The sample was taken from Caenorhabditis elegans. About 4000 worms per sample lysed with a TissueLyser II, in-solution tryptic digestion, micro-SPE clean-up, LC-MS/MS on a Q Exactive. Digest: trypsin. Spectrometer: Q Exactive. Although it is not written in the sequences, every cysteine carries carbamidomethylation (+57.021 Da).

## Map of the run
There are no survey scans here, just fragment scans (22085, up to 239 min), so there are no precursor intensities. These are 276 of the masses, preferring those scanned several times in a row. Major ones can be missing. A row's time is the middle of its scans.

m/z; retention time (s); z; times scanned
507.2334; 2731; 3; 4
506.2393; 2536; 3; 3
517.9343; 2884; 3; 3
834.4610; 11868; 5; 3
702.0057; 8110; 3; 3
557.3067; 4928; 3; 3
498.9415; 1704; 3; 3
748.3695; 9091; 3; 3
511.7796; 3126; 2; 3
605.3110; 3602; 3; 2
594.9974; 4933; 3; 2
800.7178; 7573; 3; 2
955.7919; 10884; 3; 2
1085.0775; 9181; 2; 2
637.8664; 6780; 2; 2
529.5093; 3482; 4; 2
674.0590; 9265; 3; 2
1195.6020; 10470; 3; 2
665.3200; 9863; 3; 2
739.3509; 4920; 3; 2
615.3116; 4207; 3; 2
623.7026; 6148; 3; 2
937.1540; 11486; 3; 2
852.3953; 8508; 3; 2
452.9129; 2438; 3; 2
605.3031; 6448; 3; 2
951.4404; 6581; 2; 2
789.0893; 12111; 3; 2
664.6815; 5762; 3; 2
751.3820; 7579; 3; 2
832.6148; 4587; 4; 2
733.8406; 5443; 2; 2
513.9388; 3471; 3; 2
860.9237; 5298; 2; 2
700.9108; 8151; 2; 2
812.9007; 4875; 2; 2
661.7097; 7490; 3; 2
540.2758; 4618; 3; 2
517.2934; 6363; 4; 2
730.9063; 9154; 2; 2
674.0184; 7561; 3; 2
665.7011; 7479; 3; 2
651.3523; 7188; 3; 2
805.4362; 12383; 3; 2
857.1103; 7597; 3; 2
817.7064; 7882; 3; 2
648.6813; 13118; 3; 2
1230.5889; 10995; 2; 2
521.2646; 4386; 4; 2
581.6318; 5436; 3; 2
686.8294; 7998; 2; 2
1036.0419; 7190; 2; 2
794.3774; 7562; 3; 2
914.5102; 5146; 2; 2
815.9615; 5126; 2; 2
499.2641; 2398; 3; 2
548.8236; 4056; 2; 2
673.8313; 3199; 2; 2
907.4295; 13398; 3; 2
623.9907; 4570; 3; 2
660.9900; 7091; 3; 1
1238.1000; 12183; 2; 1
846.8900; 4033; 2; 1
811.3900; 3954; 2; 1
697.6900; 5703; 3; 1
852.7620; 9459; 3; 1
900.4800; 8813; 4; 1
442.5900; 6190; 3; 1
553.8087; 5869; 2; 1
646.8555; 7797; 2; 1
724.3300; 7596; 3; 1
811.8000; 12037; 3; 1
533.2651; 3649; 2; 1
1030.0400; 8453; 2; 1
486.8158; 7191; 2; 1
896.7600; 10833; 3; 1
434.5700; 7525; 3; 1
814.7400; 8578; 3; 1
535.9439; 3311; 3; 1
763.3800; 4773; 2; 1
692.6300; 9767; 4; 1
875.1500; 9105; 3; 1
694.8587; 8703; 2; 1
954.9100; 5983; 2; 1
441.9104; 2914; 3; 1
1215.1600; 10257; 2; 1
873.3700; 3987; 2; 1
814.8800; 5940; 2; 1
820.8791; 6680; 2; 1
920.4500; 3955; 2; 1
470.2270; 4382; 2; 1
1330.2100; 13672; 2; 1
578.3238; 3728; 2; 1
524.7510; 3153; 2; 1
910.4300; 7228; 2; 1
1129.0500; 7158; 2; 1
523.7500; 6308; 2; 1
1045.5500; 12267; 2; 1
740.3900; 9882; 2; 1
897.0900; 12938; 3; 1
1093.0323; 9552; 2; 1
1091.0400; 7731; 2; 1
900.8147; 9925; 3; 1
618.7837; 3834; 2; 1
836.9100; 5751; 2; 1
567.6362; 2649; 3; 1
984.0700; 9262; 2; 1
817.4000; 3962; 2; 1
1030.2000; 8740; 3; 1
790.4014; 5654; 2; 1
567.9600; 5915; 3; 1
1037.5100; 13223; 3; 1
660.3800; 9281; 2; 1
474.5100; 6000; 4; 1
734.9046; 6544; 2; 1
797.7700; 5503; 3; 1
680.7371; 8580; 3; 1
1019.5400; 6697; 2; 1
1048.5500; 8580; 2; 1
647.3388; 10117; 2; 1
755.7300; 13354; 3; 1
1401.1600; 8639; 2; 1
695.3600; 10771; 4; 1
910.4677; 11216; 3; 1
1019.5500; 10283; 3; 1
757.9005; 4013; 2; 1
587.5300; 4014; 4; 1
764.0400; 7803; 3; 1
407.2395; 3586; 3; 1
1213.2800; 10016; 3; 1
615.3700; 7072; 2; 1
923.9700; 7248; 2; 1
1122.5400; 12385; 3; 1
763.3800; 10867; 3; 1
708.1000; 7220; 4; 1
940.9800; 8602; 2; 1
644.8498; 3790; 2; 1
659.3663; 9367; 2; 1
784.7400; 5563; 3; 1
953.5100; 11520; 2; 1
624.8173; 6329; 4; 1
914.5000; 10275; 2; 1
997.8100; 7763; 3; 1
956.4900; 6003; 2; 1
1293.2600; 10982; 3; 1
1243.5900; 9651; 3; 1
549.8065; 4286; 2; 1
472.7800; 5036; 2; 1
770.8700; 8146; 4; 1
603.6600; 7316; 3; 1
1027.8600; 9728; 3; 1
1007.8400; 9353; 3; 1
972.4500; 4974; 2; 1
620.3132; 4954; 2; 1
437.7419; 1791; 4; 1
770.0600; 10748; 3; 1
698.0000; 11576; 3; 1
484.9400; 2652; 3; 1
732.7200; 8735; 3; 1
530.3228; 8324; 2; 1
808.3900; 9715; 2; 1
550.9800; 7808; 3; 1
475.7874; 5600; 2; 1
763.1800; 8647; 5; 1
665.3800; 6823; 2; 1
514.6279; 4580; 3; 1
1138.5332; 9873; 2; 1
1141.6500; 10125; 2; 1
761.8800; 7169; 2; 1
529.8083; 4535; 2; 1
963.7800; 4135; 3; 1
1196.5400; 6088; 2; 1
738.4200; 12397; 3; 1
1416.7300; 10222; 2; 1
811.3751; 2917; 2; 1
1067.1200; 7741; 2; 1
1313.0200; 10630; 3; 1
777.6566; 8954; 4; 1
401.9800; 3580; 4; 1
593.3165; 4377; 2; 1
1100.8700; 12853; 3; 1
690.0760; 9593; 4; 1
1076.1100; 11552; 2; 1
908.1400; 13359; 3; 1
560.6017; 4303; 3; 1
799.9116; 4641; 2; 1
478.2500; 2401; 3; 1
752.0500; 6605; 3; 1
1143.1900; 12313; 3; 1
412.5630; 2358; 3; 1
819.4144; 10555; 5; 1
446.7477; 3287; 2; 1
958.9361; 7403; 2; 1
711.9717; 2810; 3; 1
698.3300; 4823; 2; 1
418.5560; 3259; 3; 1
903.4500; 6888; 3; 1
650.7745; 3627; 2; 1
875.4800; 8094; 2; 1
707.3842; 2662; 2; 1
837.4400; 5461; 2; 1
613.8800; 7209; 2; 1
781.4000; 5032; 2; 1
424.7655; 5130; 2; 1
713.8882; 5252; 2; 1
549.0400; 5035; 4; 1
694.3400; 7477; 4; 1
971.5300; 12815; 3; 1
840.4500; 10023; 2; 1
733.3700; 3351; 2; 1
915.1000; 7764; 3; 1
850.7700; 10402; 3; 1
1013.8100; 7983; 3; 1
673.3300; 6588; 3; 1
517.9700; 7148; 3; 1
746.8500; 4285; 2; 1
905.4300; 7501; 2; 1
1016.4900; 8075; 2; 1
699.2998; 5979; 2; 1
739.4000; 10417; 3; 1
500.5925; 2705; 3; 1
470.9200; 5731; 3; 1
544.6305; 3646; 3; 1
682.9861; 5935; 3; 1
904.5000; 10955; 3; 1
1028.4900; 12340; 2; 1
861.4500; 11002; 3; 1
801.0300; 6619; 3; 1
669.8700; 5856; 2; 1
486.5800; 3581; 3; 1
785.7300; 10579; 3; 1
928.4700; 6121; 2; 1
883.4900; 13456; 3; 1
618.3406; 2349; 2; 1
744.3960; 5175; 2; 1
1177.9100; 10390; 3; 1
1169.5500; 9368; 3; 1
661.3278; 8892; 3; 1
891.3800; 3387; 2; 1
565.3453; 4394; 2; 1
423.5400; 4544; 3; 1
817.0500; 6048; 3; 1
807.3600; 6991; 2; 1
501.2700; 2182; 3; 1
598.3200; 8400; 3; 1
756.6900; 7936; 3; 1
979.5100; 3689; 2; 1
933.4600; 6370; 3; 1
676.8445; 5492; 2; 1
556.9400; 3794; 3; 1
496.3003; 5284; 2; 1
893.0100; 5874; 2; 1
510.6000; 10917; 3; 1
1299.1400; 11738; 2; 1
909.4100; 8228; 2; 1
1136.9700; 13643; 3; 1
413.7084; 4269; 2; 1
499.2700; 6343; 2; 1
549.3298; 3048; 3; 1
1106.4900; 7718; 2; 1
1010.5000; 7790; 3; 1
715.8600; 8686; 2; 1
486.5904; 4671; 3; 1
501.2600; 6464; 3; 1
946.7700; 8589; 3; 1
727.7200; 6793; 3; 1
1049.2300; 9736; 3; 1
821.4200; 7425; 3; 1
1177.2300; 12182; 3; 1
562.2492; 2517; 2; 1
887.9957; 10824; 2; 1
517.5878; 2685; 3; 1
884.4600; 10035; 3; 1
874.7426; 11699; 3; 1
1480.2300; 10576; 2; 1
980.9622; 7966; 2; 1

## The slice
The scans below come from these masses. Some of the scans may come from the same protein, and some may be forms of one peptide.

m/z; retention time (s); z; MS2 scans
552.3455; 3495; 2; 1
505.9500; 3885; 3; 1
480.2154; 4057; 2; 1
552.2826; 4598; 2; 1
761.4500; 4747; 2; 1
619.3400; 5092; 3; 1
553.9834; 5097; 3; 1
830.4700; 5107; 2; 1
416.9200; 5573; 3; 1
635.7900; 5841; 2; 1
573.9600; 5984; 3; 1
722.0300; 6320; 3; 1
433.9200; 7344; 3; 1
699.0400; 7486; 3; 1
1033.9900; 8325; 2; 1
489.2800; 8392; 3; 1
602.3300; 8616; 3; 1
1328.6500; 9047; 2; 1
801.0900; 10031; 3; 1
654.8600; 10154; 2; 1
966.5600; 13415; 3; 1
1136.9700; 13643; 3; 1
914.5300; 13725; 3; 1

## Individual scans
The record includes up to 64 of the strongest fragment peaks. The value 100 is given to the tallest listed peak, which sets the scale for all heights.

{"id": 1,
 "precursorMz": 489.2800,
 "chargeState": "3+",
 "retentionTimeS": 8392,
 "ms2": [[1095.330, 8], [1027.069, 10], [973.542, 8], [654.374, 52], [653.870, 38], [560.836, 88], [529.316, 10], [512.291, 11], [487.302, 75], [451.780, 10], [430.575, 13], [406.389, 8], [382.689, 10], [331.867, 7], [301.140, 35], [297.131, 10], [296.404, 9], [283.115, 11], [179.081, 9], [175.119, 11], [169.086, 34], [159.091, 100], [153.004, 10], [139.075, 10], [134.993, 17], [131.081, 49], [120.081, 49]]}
Candidate: SAWFAIFLPTRR as its M+1 isotope - 0.99
Fragment annotation:
| m/z | ion |
|---|---|
| 120.081 | imm. F |
| 131.081 | a2 |
| 159.091 | imm. W |
| 175.119 | y1 |
| 451.780 | y7(2+) |
| 487.302 | y8(2+) |
| 512.291 | y4-NH3 |
| 529.316 | y4 |
| 560.836 | y9(2+) |
| 653.870 | y10(2+) |
| 654.374 | y10(2+)+i |

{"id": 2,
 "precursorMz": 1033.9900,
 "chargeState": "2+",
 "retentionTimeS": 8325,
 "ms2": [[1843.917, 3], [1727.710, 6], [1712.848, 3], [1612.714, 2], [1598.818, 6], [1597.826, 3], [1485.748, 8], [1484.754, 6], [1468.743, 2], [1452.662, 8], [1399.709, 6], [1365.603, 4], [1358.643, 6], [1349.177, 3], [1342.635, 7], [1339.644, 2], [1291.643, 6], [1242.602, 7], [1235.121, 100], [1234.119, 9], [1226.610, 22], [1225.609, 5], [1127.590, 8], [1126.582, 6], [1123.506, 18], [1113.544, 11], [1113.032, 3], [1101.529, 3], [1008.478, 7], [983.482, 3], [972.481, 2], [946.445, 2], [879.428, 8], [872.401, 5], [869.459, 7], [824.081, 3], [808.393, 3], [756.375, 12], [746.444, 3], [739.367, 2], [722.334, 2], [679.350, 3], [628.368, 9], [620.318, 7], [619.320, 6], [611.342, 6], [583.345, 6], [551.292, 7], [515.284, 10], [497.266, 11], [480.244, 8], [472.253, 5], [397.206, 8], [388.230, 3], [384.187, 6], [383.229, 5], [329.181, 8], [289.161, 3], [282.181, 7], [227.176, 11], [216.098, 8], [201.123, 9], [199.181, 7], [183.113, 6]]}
Candidate: LLLDCSEIDEAEQYVNR - 0.99
Fragment annotation:
| m/z | ion |
|---|---|
| 199.181 | a2 |
| 227.176 | b2 |
| 289.161 | y2 |
| 388.230 | y3 |
| 551.292 | y4 |
| 679.350 | y5 |
| 808.393 | y6 |
| 879.428 | y7 |
| 1008.478 | y8 |
| 1123.506 | y9 |
| 1365.603 | y11 |
| 1452.662 | y12 |
| 1727.710 | y14 |

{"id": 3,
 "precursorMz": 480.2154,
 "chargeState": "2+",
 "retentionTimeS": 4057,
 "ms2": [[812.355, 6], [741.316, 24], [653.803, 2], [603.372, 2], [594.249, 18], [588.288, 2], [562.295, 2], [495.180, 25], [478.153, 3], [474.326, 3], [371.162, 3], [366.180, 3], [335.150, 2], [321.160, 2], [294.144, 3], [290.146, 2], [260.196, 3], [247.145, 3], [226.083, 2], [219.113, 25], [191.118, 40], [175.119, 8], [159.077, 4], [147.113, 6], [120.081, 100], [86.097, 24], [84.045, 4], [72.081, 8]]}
Candidate: FAFVCCR - 0.99
Fragment annotation:
| m/z | ion |
|---|---|
| 72.081 | imm. V |
| 120.081 | imm. F |
| 175.119 | y1 |
| 191.118 | a2 |
| 219.113 | b2 |
| 247.145 | internal-FV |
| 335.150 | y2 |
| 366.180 | b3 |
| 371.162 | y5(2+) |
| 478.153 | y3-NH3 |
| 495.180 | y3 |
| 594.249 | y4 |
| 741.316 | y5 |
| 812.355 | y6 |

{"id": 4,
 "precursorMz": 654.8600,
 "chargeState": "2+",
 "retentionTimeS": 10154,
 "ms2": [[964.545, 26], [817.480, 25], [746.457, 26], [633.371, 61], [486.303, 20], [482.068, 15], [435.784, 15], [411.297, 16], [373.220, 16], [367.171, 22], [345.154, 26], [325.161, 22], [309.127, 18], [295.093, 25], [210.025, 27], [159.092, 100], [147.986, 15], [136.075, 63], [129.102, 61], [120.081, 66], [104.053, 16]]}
Candidate: SAWFAIFLPTR - 0.99
Fragment annotation:
| m/z | ion |
|---|---|
| 120.081 | imm. F |
| 159.092 | imm. W |
| 345.154 | b3 |
| 373.220 | y3 |
| 486.303 | y4 |
| 633.371 | y5 |
| 746.457 | y6 |
| 817.480 | y7 |
| 964.545 | y8 |

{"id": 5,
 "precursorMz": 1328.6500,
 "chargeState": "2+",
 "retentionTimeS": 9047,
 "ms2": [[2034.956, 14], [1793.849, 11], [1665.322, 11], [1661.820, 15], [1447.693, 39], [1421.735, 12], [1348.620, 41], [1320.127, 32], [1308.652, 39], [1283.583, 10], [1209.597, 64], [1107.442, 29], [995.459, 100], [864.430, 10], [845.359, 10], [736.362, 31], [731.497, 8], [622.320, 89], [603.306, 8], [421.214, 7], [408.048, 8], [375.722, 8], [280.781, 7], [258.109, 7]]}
Candidate: AGELTEEDFDKIVTIMQNPSQYK - 0.90
Fragment annotation:
| m/z | ion |
|---|---|
| 258.109 | b3 |
| 421.214 | y3-NH3 |
| 622.320 | y5 |
| 736.362 | y6 |
| 845.359 | b8 |
| 864.430 | y7 |
| 995.459 | y8 |
| 1107.442 | b10 |
| 1209.597 | y10 |
| 1308.652 | y11 |
| 1320.127 | p-NH3(2+) |
| 1348.620 | b12 |
| 1421.735 | y12 |
| 1447.693 | b13 |
| 1661.820 | b15 |
| 2034.956 | b18 |

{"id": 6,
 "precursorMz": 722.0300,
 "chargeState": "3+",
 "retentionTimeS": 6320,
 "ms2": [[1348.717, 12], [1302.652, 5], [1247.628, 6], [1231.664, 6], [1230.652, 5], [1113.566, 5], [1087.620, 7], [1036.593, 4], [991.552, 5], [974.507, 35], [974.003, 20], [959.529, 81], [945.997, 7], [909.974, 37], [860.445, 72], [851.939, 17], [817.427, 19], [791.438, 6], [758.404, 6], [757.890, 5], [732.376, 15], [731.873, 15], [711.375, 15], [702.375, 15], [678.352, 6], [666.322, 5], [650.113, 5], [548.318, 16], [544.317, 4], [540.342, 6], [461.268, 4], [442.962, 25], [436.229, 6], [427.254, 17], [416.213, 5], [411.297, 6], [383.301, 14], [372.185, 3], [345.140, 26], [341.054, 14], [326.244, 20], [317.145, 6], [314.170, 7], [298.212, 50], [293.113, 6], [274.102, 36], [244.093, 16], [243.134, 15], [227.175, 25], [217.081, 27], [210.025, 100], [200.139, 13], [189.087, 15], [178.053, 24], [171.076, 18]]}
Candidate: unidentified

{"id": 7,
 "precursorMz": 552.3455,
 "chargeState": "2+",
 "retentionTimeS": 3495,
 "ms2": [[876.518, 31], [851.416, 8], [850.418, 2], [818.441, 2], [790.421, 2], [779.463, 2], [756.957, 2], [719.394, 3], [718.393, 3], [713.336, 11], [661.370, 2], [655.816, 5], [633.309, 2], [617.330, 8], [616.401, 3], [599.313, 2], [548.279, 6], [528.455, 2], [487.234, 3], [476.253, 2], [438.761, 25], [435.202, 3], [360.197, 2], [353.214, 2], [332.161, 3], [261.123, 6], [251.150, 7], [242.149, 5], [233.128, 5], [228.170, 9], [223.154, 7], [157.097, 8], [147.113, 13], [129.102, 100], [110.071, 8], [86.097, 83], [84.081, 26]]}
Candidate: KVPYALTAIK - 0.90
Fragment annotation:
| m/z | ion |
|---|---|
| 84.081 | imm. K-NH3 |
| 86.097 | imm. L/I |
| 129.102 | y1-H2O |
| 147.113 | y1 |
| 228.170 | b2 |
| 233.128 | internal-PY-CO |
| 261.123 | internal-PY |
| 332.161 | internal-PYA |
| 438.761 | y8(2+) |
| 616.401 | y6 |
| 617.330 | internal-PYALTA |
| 779.463 | y7 |
| 876.518 | y8 |

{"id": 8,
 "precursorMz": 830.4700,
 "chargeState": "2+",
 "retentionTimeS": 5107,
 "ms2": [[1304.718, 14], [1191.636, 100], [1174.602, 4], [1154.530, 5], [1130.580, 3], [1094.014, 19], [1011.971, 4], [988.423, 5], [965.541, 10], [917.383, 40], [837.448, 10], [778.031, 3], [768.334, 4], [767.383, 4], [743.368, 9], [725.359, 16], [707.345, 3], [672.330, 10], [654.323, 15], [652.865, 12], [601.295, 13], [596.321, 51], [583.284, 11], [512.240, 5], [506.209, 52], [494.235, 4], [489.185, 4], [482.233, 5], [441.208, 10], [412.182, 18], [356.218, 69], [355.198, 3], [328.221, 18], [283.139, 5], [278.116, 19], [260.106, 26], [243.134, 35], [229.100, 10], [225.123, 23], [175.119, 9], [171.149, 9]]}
Candidate: [Acetyl]-SLIIPEKFQHIHR - 0.99
Fragment annotation:
| m/z | ion |
|---|---|
| 175.119 | y1 |
| 225.123 | b2-H2O |
| 243.134 | b2 |
| 328.221 | a3 |
| 355.198 | internal-PEK |
| 356.218 | b3 |
| 596.321 | y9(2+) |
| 652.865 | y10(2+) |
| 767.383 | internal-PEKFQH |
| 837.448 | y6 |
| 965.541 | y7 |
| 1174.602 | y9-NH3 |
| 1191.636 | y9 |
| 1304.718 | y10 |

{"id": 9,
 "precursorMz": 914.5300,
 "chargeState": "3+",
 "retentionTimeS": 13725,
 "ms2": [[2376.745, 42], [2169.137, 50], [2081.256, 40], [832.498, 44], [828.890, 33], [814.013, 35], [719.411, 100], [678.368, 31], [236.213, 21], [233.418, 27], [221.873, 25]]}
Candidate: LSTLGLTLANIDLVNEAGILVGQFLR as its M+1 isotope - 0.50
Fragment annotation:
| m/z | ion |
|---|---|
| 719.411 | y6 |
| 832.498 | y7 |

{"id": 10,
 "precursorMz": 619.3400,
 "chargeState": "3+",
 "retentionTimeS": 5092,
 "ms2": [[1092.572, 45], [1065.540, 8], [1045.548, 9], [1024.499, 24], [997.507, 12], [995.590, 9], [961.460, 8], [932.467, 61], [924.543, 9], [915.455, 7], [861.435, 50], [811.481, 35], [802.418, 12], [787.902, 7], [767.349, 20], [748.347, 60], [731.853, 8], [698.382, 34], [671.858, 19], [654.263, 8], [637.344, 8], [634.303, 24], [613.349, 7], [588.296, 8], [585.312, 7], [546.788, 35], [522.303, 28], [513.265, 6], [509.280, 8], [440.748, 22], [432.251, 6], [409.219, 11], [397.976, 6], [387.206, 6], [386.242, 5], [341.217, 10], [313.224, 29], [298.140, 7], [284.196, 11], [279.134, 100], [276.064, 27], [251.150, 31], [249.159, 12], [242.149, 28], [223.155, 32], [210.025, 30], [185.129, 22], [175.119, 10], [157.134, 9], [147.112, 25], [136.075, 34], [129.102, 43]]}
Candidate: IKDAAQALIAINSDTSPK - 0.90
Fragment annotation:
| m/z | ion |
|---|---|
| 129.102 | y1-H2O |
| 147.112 | y1 |
| 432.251 | y4 |
| 613.349 | p-H2O(3+) |
| 634.303 | y6 |
| 698.382 | b7 |
| 748.347 | y7 |
| 861.435 | y8 |
| 915.455 | y9-NH3 |
| 924.543 | b9 |
| 932.467 | y9 |
| 995.590 | b10 |
| 1045.548 | y10 |

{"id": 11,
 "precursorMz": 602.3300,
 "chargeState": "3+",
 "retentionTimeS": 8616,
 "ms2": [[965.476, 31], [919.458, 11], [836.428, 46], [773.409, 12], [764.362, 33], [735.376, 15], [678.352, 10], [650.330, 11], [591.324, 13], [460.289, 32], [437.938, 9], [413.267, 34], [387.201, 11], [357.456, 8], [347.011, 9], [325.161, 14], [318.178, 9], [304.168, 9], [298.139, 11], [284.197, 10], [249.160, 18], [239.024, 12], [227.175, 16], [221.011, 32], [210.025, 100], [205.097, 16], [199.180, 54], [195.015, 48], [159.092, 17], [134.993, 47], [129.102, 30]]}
Candidate: IIDTVIALETGSMVVSR as its M+1 isotope - 0.90
Fragment annotation:
| m/z | ion |
|---|---|
| 199.180 | a2 |
| 227.175 | b2 |
| 284.197 | internal-VIA |
| 460.289 | y4 |
| 591.324 | y5 |
| 678.352 | y6 |
| 735.376 | y7 |
| 836.428 | y8 |
| 965.476 | y9 |

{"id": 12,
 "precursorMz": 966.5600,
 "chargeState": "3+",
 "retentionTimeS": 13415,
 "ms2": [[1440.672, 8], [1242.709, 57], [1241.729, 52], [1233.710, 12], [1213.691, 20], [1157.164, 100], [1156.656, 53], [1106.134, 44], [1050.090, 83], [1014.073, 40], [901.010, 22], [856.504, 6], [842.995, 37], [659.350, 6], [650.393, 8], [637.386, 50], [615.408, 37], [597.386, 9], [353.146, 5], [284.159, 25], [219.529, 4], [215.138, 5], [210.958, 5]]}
Candidate: LSTLGLTLANIDLVNEAGILVGQFLRR as its M+1 isotope - 0.60
Fragment annotation:
| m/z | ion |
|---|---|
| 284.159 | b3-H2O |
| 842.995 | y15(2+) |
| 1014.073 | y18(2+) |
| 1106.134 | y20(2+) |
| 1156.656 | y21(2+) |
| 1157.164 | y21(2+)+i |

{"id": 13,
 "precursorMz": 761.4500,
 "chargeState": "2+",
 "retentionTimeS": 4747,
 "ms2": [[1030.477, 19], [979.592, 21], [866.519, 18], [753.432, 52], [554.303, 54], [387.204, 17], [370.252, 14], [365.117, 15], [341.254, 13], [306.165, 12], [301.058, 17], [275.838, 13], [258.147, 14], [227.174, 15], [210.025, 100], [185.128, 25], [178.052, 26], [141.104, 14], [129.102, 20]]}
Candidate: AIVCVLLAKPGPQR - 0.90
Fragment annotation:
| m/z | ion |
|---|---|
| 185.128 | b2 |
| 554.303 | y5 |
| 753.432 | y7 |
| 866.519 | y8 |
| 979.592 | y9 |

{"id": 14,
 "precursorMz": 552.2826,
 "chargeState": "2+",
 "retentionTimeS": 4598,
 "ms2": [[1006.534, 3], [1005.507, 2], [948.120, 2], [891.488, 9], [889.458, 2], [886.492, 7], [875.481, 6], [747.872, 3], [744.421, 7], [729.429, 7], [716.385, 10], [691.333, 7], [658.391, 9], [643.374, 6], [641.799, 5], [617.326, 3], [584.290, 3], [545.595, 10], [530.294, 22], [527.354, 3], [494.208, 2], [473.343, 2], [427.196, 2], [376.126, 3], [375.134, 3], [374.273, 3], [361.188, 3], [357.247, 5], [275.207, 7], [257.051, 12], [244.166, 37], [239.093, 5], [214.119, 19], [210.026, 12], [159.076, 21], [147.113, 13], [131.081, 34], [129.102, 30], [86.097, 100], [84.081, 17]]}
Candidate: VDCAMGIIPK - 0.99
Fragment annotation:
| m/z | ion |
|---|---|
| 84.081 | imm. K-NH3 |
| 86.097 | imm. L/I |
| 129.102 | y1-H2O |
| 147.113 | y1 |
| 244.166 | y2 |
| 357.247 | y3 |
| 375.134 | b3 |
| 527.354 | y5 |
| 658.391 | y6 |
| 729.429 | y7 |
| 889.458 | y8 |
Another precursor seems to contribute: VNFTLPTGQK (2+), giving b2 214.119, b3 361.188, y5 530.294, y6 643.374, y7 744.421, y8 891.488

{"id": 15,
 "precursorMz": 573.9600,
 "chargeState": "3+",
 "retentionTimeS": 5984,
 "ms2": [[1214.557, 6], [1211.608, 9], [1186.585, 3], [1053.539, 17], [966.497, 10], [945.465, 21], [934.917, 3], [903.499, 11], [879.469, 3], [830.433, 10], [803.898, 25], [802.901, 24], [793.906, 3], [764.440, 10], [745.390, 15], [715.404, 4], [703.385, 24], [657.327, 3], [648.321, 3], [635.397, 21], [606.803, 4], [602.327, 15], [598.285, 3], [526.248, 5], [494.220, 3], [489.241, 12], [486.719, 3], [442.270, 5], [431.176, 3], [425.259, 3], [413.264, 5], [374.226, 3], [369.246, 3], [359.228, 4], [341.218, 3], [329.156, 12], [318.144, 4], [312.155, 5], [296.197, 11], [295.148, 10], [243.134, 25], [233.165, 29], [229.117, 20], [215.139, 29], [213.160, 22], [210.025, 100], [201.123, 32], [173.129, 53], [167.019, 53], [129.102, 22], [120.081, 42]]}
Candidate: IFFTSASSDEPLHIR - 0.99
Fragment annotation:
| m/z | ion |
|---|---|
| 120.081 | imm. F |
| 233.165 | a2 |
| 425.259 | y3 |
| 635.397 | y5 |
| 648.321 | y12-NH3(2+) |
| 764.440 | y6 |
| 803.898 | y14(2+) |
| 879.469 | y7 |
| 966.497 | y8 |
| 1053.539 | y9 |
| 1211.608 | y11 |

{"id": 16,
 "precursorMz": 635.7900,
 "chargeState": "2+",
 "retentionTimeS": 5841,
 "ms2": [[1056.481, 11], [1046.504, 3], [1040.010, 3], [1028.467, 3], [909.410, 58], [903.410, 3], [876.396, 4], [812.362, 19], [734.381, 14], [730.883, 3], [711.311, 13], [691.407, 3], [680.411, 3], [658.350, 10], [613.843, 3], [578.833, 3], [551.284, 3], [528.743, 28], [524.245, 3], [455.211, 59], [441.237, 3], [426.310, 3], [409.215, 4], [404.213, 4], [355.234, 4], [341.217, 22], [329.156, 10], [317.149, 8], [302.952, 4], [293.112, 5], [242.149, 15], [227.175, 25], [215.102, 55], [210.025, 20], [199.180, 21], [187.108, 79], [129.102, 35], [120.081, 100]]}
Candidate: DVFPTCFEGAK - 0.99
Fragment annotation:
| m/z | ion |
|---|---|
| 120.081 | imm. F |
| 129.102 | y1-H2O |
| 187.108 | a2 |
| 215.102 | b2 |
| 404.213 | y4 |
| 455.211 | y8(2+) |
| 528.743 | y9(2+) |
| 551.284 | y5 |
| 711.311 | y6 |
| 812.362 | y7 |
| 909.410 | y8 |
| 1056.481 | y9 |

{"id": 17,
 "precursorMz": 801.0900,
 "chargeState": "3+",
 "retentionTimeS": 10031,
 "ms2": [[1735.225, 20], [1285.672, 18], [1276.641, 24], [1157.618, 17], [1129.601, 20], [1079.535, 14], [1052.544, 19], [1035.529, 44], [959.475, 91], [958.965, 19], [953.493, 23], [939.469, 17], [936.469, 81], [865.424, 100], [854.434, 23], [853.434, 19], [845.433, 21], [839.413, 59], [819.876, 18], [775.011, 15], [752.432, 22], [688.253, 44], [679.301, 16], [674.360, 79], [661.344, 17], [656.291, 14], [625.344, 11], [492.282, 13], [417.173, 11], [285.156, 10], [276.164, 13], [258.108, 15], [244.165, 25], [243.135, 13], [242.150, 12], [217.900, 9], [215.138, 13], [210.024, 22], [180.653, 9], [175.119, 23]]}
Candidate: FHNLINNVYQEYIFLTFPK as its M+1 isotope - 0.75; alternatively FHNLIN[Deamidated]NVYQEYIFLTFPK - 0.05
Deamidation and a 13C precursor both add about 1 Da.
Fragment annotation under the best match:
| m/z | ion |
|---|---|
| 244.165 | y2 |
| 492.282 | y4 |
| 625.344 | b5 |
| 752.432 | y6 |
| 853.434 | b7 |
| 854.434 | b7+i |
| 936.469 | y15-NH3(2+) |
| 1157.618 | y9 |
| 1285.672 | y10 |

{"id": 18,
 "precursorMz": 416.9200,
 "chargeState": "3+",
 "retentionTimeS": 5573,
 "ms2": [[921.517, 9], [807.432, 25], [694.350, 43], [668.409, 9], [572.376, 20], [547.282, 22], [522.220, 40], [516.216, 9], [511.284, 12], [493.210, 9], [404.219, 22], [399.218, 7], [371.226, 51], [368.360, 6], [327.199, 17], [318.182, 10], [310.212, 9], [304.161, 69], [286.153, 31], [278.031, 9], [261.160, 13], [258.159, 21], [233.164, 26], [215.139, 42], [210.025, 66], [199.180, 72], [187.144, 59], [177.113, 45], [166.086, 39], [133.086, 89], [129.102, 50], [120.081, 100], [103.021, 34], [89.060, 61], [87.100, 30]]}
Candidate: LLTLIFKDER as its M+1 isotope - 0.99
Fragment annotation:
| m/z | ion |
|---|---|
| 120.081 | imm. F |
| 199.180 | a2 |
| 286.153 | y2-H2O |
| 304.161 | y2 |
| 310.212 | b3-H2O |
| 404.219 | y6(2+) |
| 511.284 | y8(2+) |
| 547.282 | y4 |
| 694.350 | y5 |
| 807.432 | y6 |

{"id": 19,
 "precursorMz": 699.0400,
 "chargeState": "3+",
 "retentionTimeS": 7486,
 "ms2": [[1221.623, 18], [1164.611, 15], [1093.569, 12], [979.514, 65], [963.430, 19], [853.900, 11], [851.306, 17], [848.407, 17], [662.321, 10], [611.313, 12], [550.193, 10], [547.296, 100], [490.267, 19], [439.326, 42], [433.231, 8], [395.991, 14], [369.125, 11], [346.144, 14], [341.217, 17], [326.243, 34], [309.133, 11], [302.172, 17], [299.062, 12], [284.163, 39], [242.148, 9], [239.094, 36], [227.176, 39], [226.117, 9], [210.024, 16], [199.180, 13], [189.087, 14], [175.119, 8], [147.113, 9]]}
Candidate: TSILMVDLGANPDIQIEHK as its M+1 isotope - 0.90
Fragment annotation:
| m/z | ion |
|---|---|
| 147.113 | y1 |
| 189.087 | b2 |
| 199.180 | internal-IL-CO |
| 227.176 | internal-IL |
| 242.148 | internal-IQ |
| 284.163 | b3-H2O |
| 302.172 | b3 |
| 346.144 | internal-MVD |
| 433.231 | y7-NH3(2+) |
| 490.267 | y8(2+) |
| 547.296 | y9(2+) |
| 611.313 | y11(2+) |
| 979.514 | y8 |
| 1093.569 | y9 |
| 1164.611 | y10 |
| 1221.623 | y11 |

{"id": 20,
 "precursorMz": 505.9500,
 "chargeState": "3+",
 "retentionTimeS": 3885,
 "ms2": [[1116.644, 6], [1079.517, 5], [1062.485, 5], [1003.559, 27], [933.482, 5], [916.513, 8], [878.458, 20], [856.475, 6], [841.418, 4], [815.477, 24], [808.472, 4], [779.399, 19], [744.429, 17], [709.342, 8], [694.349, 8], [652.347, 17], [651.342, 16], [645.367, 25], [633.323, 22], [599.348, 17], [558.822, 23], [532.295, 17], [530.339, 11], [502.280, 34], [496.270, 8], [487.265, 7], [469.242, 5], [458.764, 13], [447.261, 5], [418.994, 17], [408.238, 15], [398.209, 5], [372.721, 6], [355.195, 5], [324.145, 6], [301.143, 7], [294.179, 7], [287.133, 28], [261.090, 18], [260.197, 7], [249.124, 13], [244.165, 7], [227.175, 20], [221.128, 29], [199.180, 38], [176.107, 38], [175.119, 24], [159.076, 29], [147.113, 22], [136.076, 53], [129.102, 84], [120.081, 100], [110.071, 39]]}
Candidate: TGQLLSTAVDNKLR - 0.90
Fragment annotation:
| m/z | ion |
|---|---|
| 159.076 | b2 |
| 175.119 | y1 |
| 287.133 | b3 |
| 372.721 | y6(2+) |
| 408.238 | y7(2+) |
| 458.764 | y8(2+) |
| 496.270 | b5-NH3 |
| 502.280 | y9(2+) |
| 530.339 | y4 |
| 558.822 | y10(2+) |
| 645.367 | y5 |
| 744.429 | y6 |
| 815.477 | y7 |
| 916.513 | y8 |
| 1003.559 | y9 |
| 1116.644 | y10 |

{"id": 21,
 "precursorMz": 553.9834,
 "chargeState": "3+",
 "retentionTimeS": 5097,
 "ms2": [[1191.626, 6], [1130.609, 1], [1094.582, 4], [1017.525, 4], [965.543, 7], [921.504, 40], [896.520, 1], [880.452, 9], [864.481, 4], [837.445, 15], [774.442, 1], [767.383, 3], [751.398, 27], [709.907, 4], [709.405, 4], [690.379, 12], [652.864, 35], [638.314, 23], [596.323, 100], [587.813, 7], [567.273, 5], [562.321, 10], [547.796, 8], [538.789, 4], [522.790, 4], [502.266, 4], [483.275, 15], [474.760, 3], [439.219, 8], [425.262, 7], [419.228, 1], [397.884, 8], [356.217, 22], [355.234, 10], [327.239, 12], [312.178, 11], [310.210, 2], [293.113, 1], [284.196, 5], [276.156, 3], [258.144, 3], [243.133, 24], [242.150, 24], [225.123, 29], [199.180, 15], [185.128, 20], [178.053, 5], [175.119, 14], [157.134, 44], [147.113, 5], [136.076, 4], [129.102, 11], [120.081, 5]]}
The same neutral mass as scan 8, in a different charge state and at about the same time. Shared peaks include that scan's b2, b3, y1, y6, y7, y9(2+) and y10(2+).
Candidate: [Acetyl]-SLIIPEKFQHIHR - 0.99
Fragment annotation:
| m/z | ion |
|---|---|
| 120.081 | imm. F |
| 175.119 | y1 |
| 225.123 | b2-H2O |
| 243.133 | b2 |
| 258.144 | internal-EK |
| 312.178 | y2 |
| 356.217 | b3 |
| 419.228 | y6(2+) |
| 425.262 | y3 |
| 474.760 | y7-NH3(2+) |
| 483.275 | y7(2+) |
| 502.266 | internal-PEKF |
| 538.789 | y8-H2O(2+) |
| 547.796 | y8(2+) |
| 562.321 | y4 |
| 587.813 | y9-NH3(2+) |
| 596.323 | y9(2+) |
| 652.864 | y10(2+) |
| 690.379 | y5 |
| 709.405 | y11(2+) |
| 709.907 | y11(2+)+i |
| 767.383 | internal-PEKFQH |
| 837.445 | y6 |
| 965.543 | y7 |
| 1094.582 | y8 |

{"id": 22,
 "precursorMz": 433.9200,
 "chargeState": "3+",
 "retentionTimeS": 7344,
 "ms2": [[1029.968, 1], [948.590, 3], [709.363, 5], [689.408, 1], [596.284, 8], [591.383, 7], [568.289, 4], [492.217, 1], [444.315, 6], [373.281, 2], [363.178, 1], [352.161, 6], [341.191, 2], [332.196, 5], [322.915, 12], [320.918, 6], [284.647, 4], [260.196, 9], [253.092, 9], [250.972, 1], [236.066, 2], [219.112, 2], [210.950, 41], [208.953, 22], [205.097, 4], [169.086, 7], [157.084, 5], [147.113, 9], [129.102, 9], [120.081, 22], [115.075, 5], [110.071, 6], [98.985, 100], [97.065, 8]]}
Candidate: VDHPFLFAIIK - 0.99
Fragment annotation:
| m/z | ion |
|---|---|
| 110.071 | imm. H |
| 120.081 | imm. F |
| 129.102 | y1-H2O |
| 147.113 | y1 |
| 260.196 | y2 |
| 332.196 | internal-LFA |
| 352.161 | b3 |
| 373.281 | y3 |
| 444.315 | y4 |
| 568.289 | a5 |
| 591.383 | y5 |
| 596.284 | b5 |
| 709.363 | b6 |
| 948.590 | y8 |

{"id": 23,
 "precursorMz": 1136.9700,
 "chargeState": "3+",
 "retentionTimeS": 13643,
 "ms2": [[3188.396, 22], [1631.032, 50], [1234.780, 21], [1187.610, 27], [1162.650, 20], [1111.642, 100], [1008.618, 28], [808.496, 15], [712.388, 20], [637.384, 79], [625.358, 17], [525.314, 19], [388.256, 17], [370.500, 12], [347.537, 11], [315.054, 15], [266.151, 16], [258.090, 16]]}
Candidate: LLSDLTSDQLTPCVFSPVSILLSLALVHLGAK as its M+1 isotope - 0.60
Fragment annotation:
| m/z | ion |
|---|---|
| 258.090 | internal-PC |
| 388.256 | y4 |
| 525.314 | y5 |
| 625.358 | b6-H2O |
| 712.388 | b7-H2O |
| 808.496 | y8 |
| 1008.618 | y10 |
| 1187.610 | b11 |
| 1234.780 | y12 |
| 1631.032 | y16 |

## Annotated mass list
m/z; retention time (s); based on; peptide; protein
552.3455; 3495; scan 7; KVPYALTAIK; rps-18
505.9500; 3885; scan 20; TGQLLSTAVDNKLR; rps-18
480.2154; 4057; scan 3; FAFVCCR; rps-18
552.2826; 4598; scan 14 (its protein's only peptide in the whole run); VDCAMGIIPK; C27B7.9 (rests on one peptide)
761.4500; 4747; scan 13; AIVCVLLAKPGPQR; csn-4
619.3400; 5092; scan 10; IKDAAQALIAINSDTSPK; csn-4
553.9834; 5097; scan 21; [Acetyl]-SLIIPEKFQHIHR; rps-18
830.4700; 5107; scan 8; [Acetyl]-SLIIPEKFQHIHR; rps-18
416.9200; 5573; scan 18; LLTLIFKDER as its M+1 isotope; csn-4
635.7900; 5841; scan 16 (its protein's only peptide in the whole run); DVFPTCFEGAK; tomm-40 (rests on one peptide)
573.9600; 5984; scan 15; IFFTSASSDEPLHIR; srp-1
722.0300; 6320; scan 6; no label; -
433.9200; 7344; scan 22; VDHPFLFAIIK; srp-1
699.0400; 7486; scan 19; TSILMVDLGANPDIQIEHK as its M+1 isotope; csn-4
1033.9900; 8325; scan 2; LLLDCSEIDEAEQYVNR; csn-4
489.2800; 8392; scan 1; SAWFAIFLPTRR as its M+1 isotope; srp-1
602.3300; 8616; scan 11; IIDTVIALETGSMVVSR as its M+1 isotope; csn-4
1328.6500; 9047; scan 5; AGELTEEDFDKIVTIMQNPSQYK; rps-18
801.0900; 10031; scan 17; FHNLINNVYQEYIFLTFPK as its M+1 isotope (uncertain); srp-1
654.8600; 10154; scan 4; SAWFAIFLPTR; srp-1
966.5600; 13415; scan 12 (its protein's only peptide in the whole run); LSTLGLTLANIDLVNEAGILVGQFLRR as its M+1 isotope (uncertain); tomm-40, if the peptide is right (rests on one peptide)
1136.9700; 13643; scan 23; LLSDLTSDQLTPCVFSPVSILLSLALVHLGAK as its M+1 isotope (uncertain); srp-1, if the peptide is right
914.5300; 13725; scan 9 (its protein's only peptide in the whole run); LSTLGLTLANIDLVNEAGILVGQFLR as its M+1 isotope (uncertain); tomm-40, if the peptide is right (rests on one peptide)

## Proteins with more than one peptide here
- Scans 1, 4, 15, 17 and 22: 5 peptides of Serine or cysteine protease inhibitor (srp-1, G5EE40). These scans cover residues 223-234, 249-267 and 330-355 of its 366 residues. Scan 23 may belong here too.
- Scans 2, 10, 11, 13, 18 and 19: 6 peptides of COP9 signalosome complex subunit 4 (csn-4, Q9N359). These scans cover residues 52-68, 127-144, 166-201, 242-255 and 258-267 of its 412 residues.
- Scans 3, 5, 7, 8, 20 and 21: 5 peptides of Small ribosomal subunit protein uS13 (rps-18, O18240). These scans cover residues 2-14, 25-34, 40-46, 56-78 and 95-108 of its 154 residues.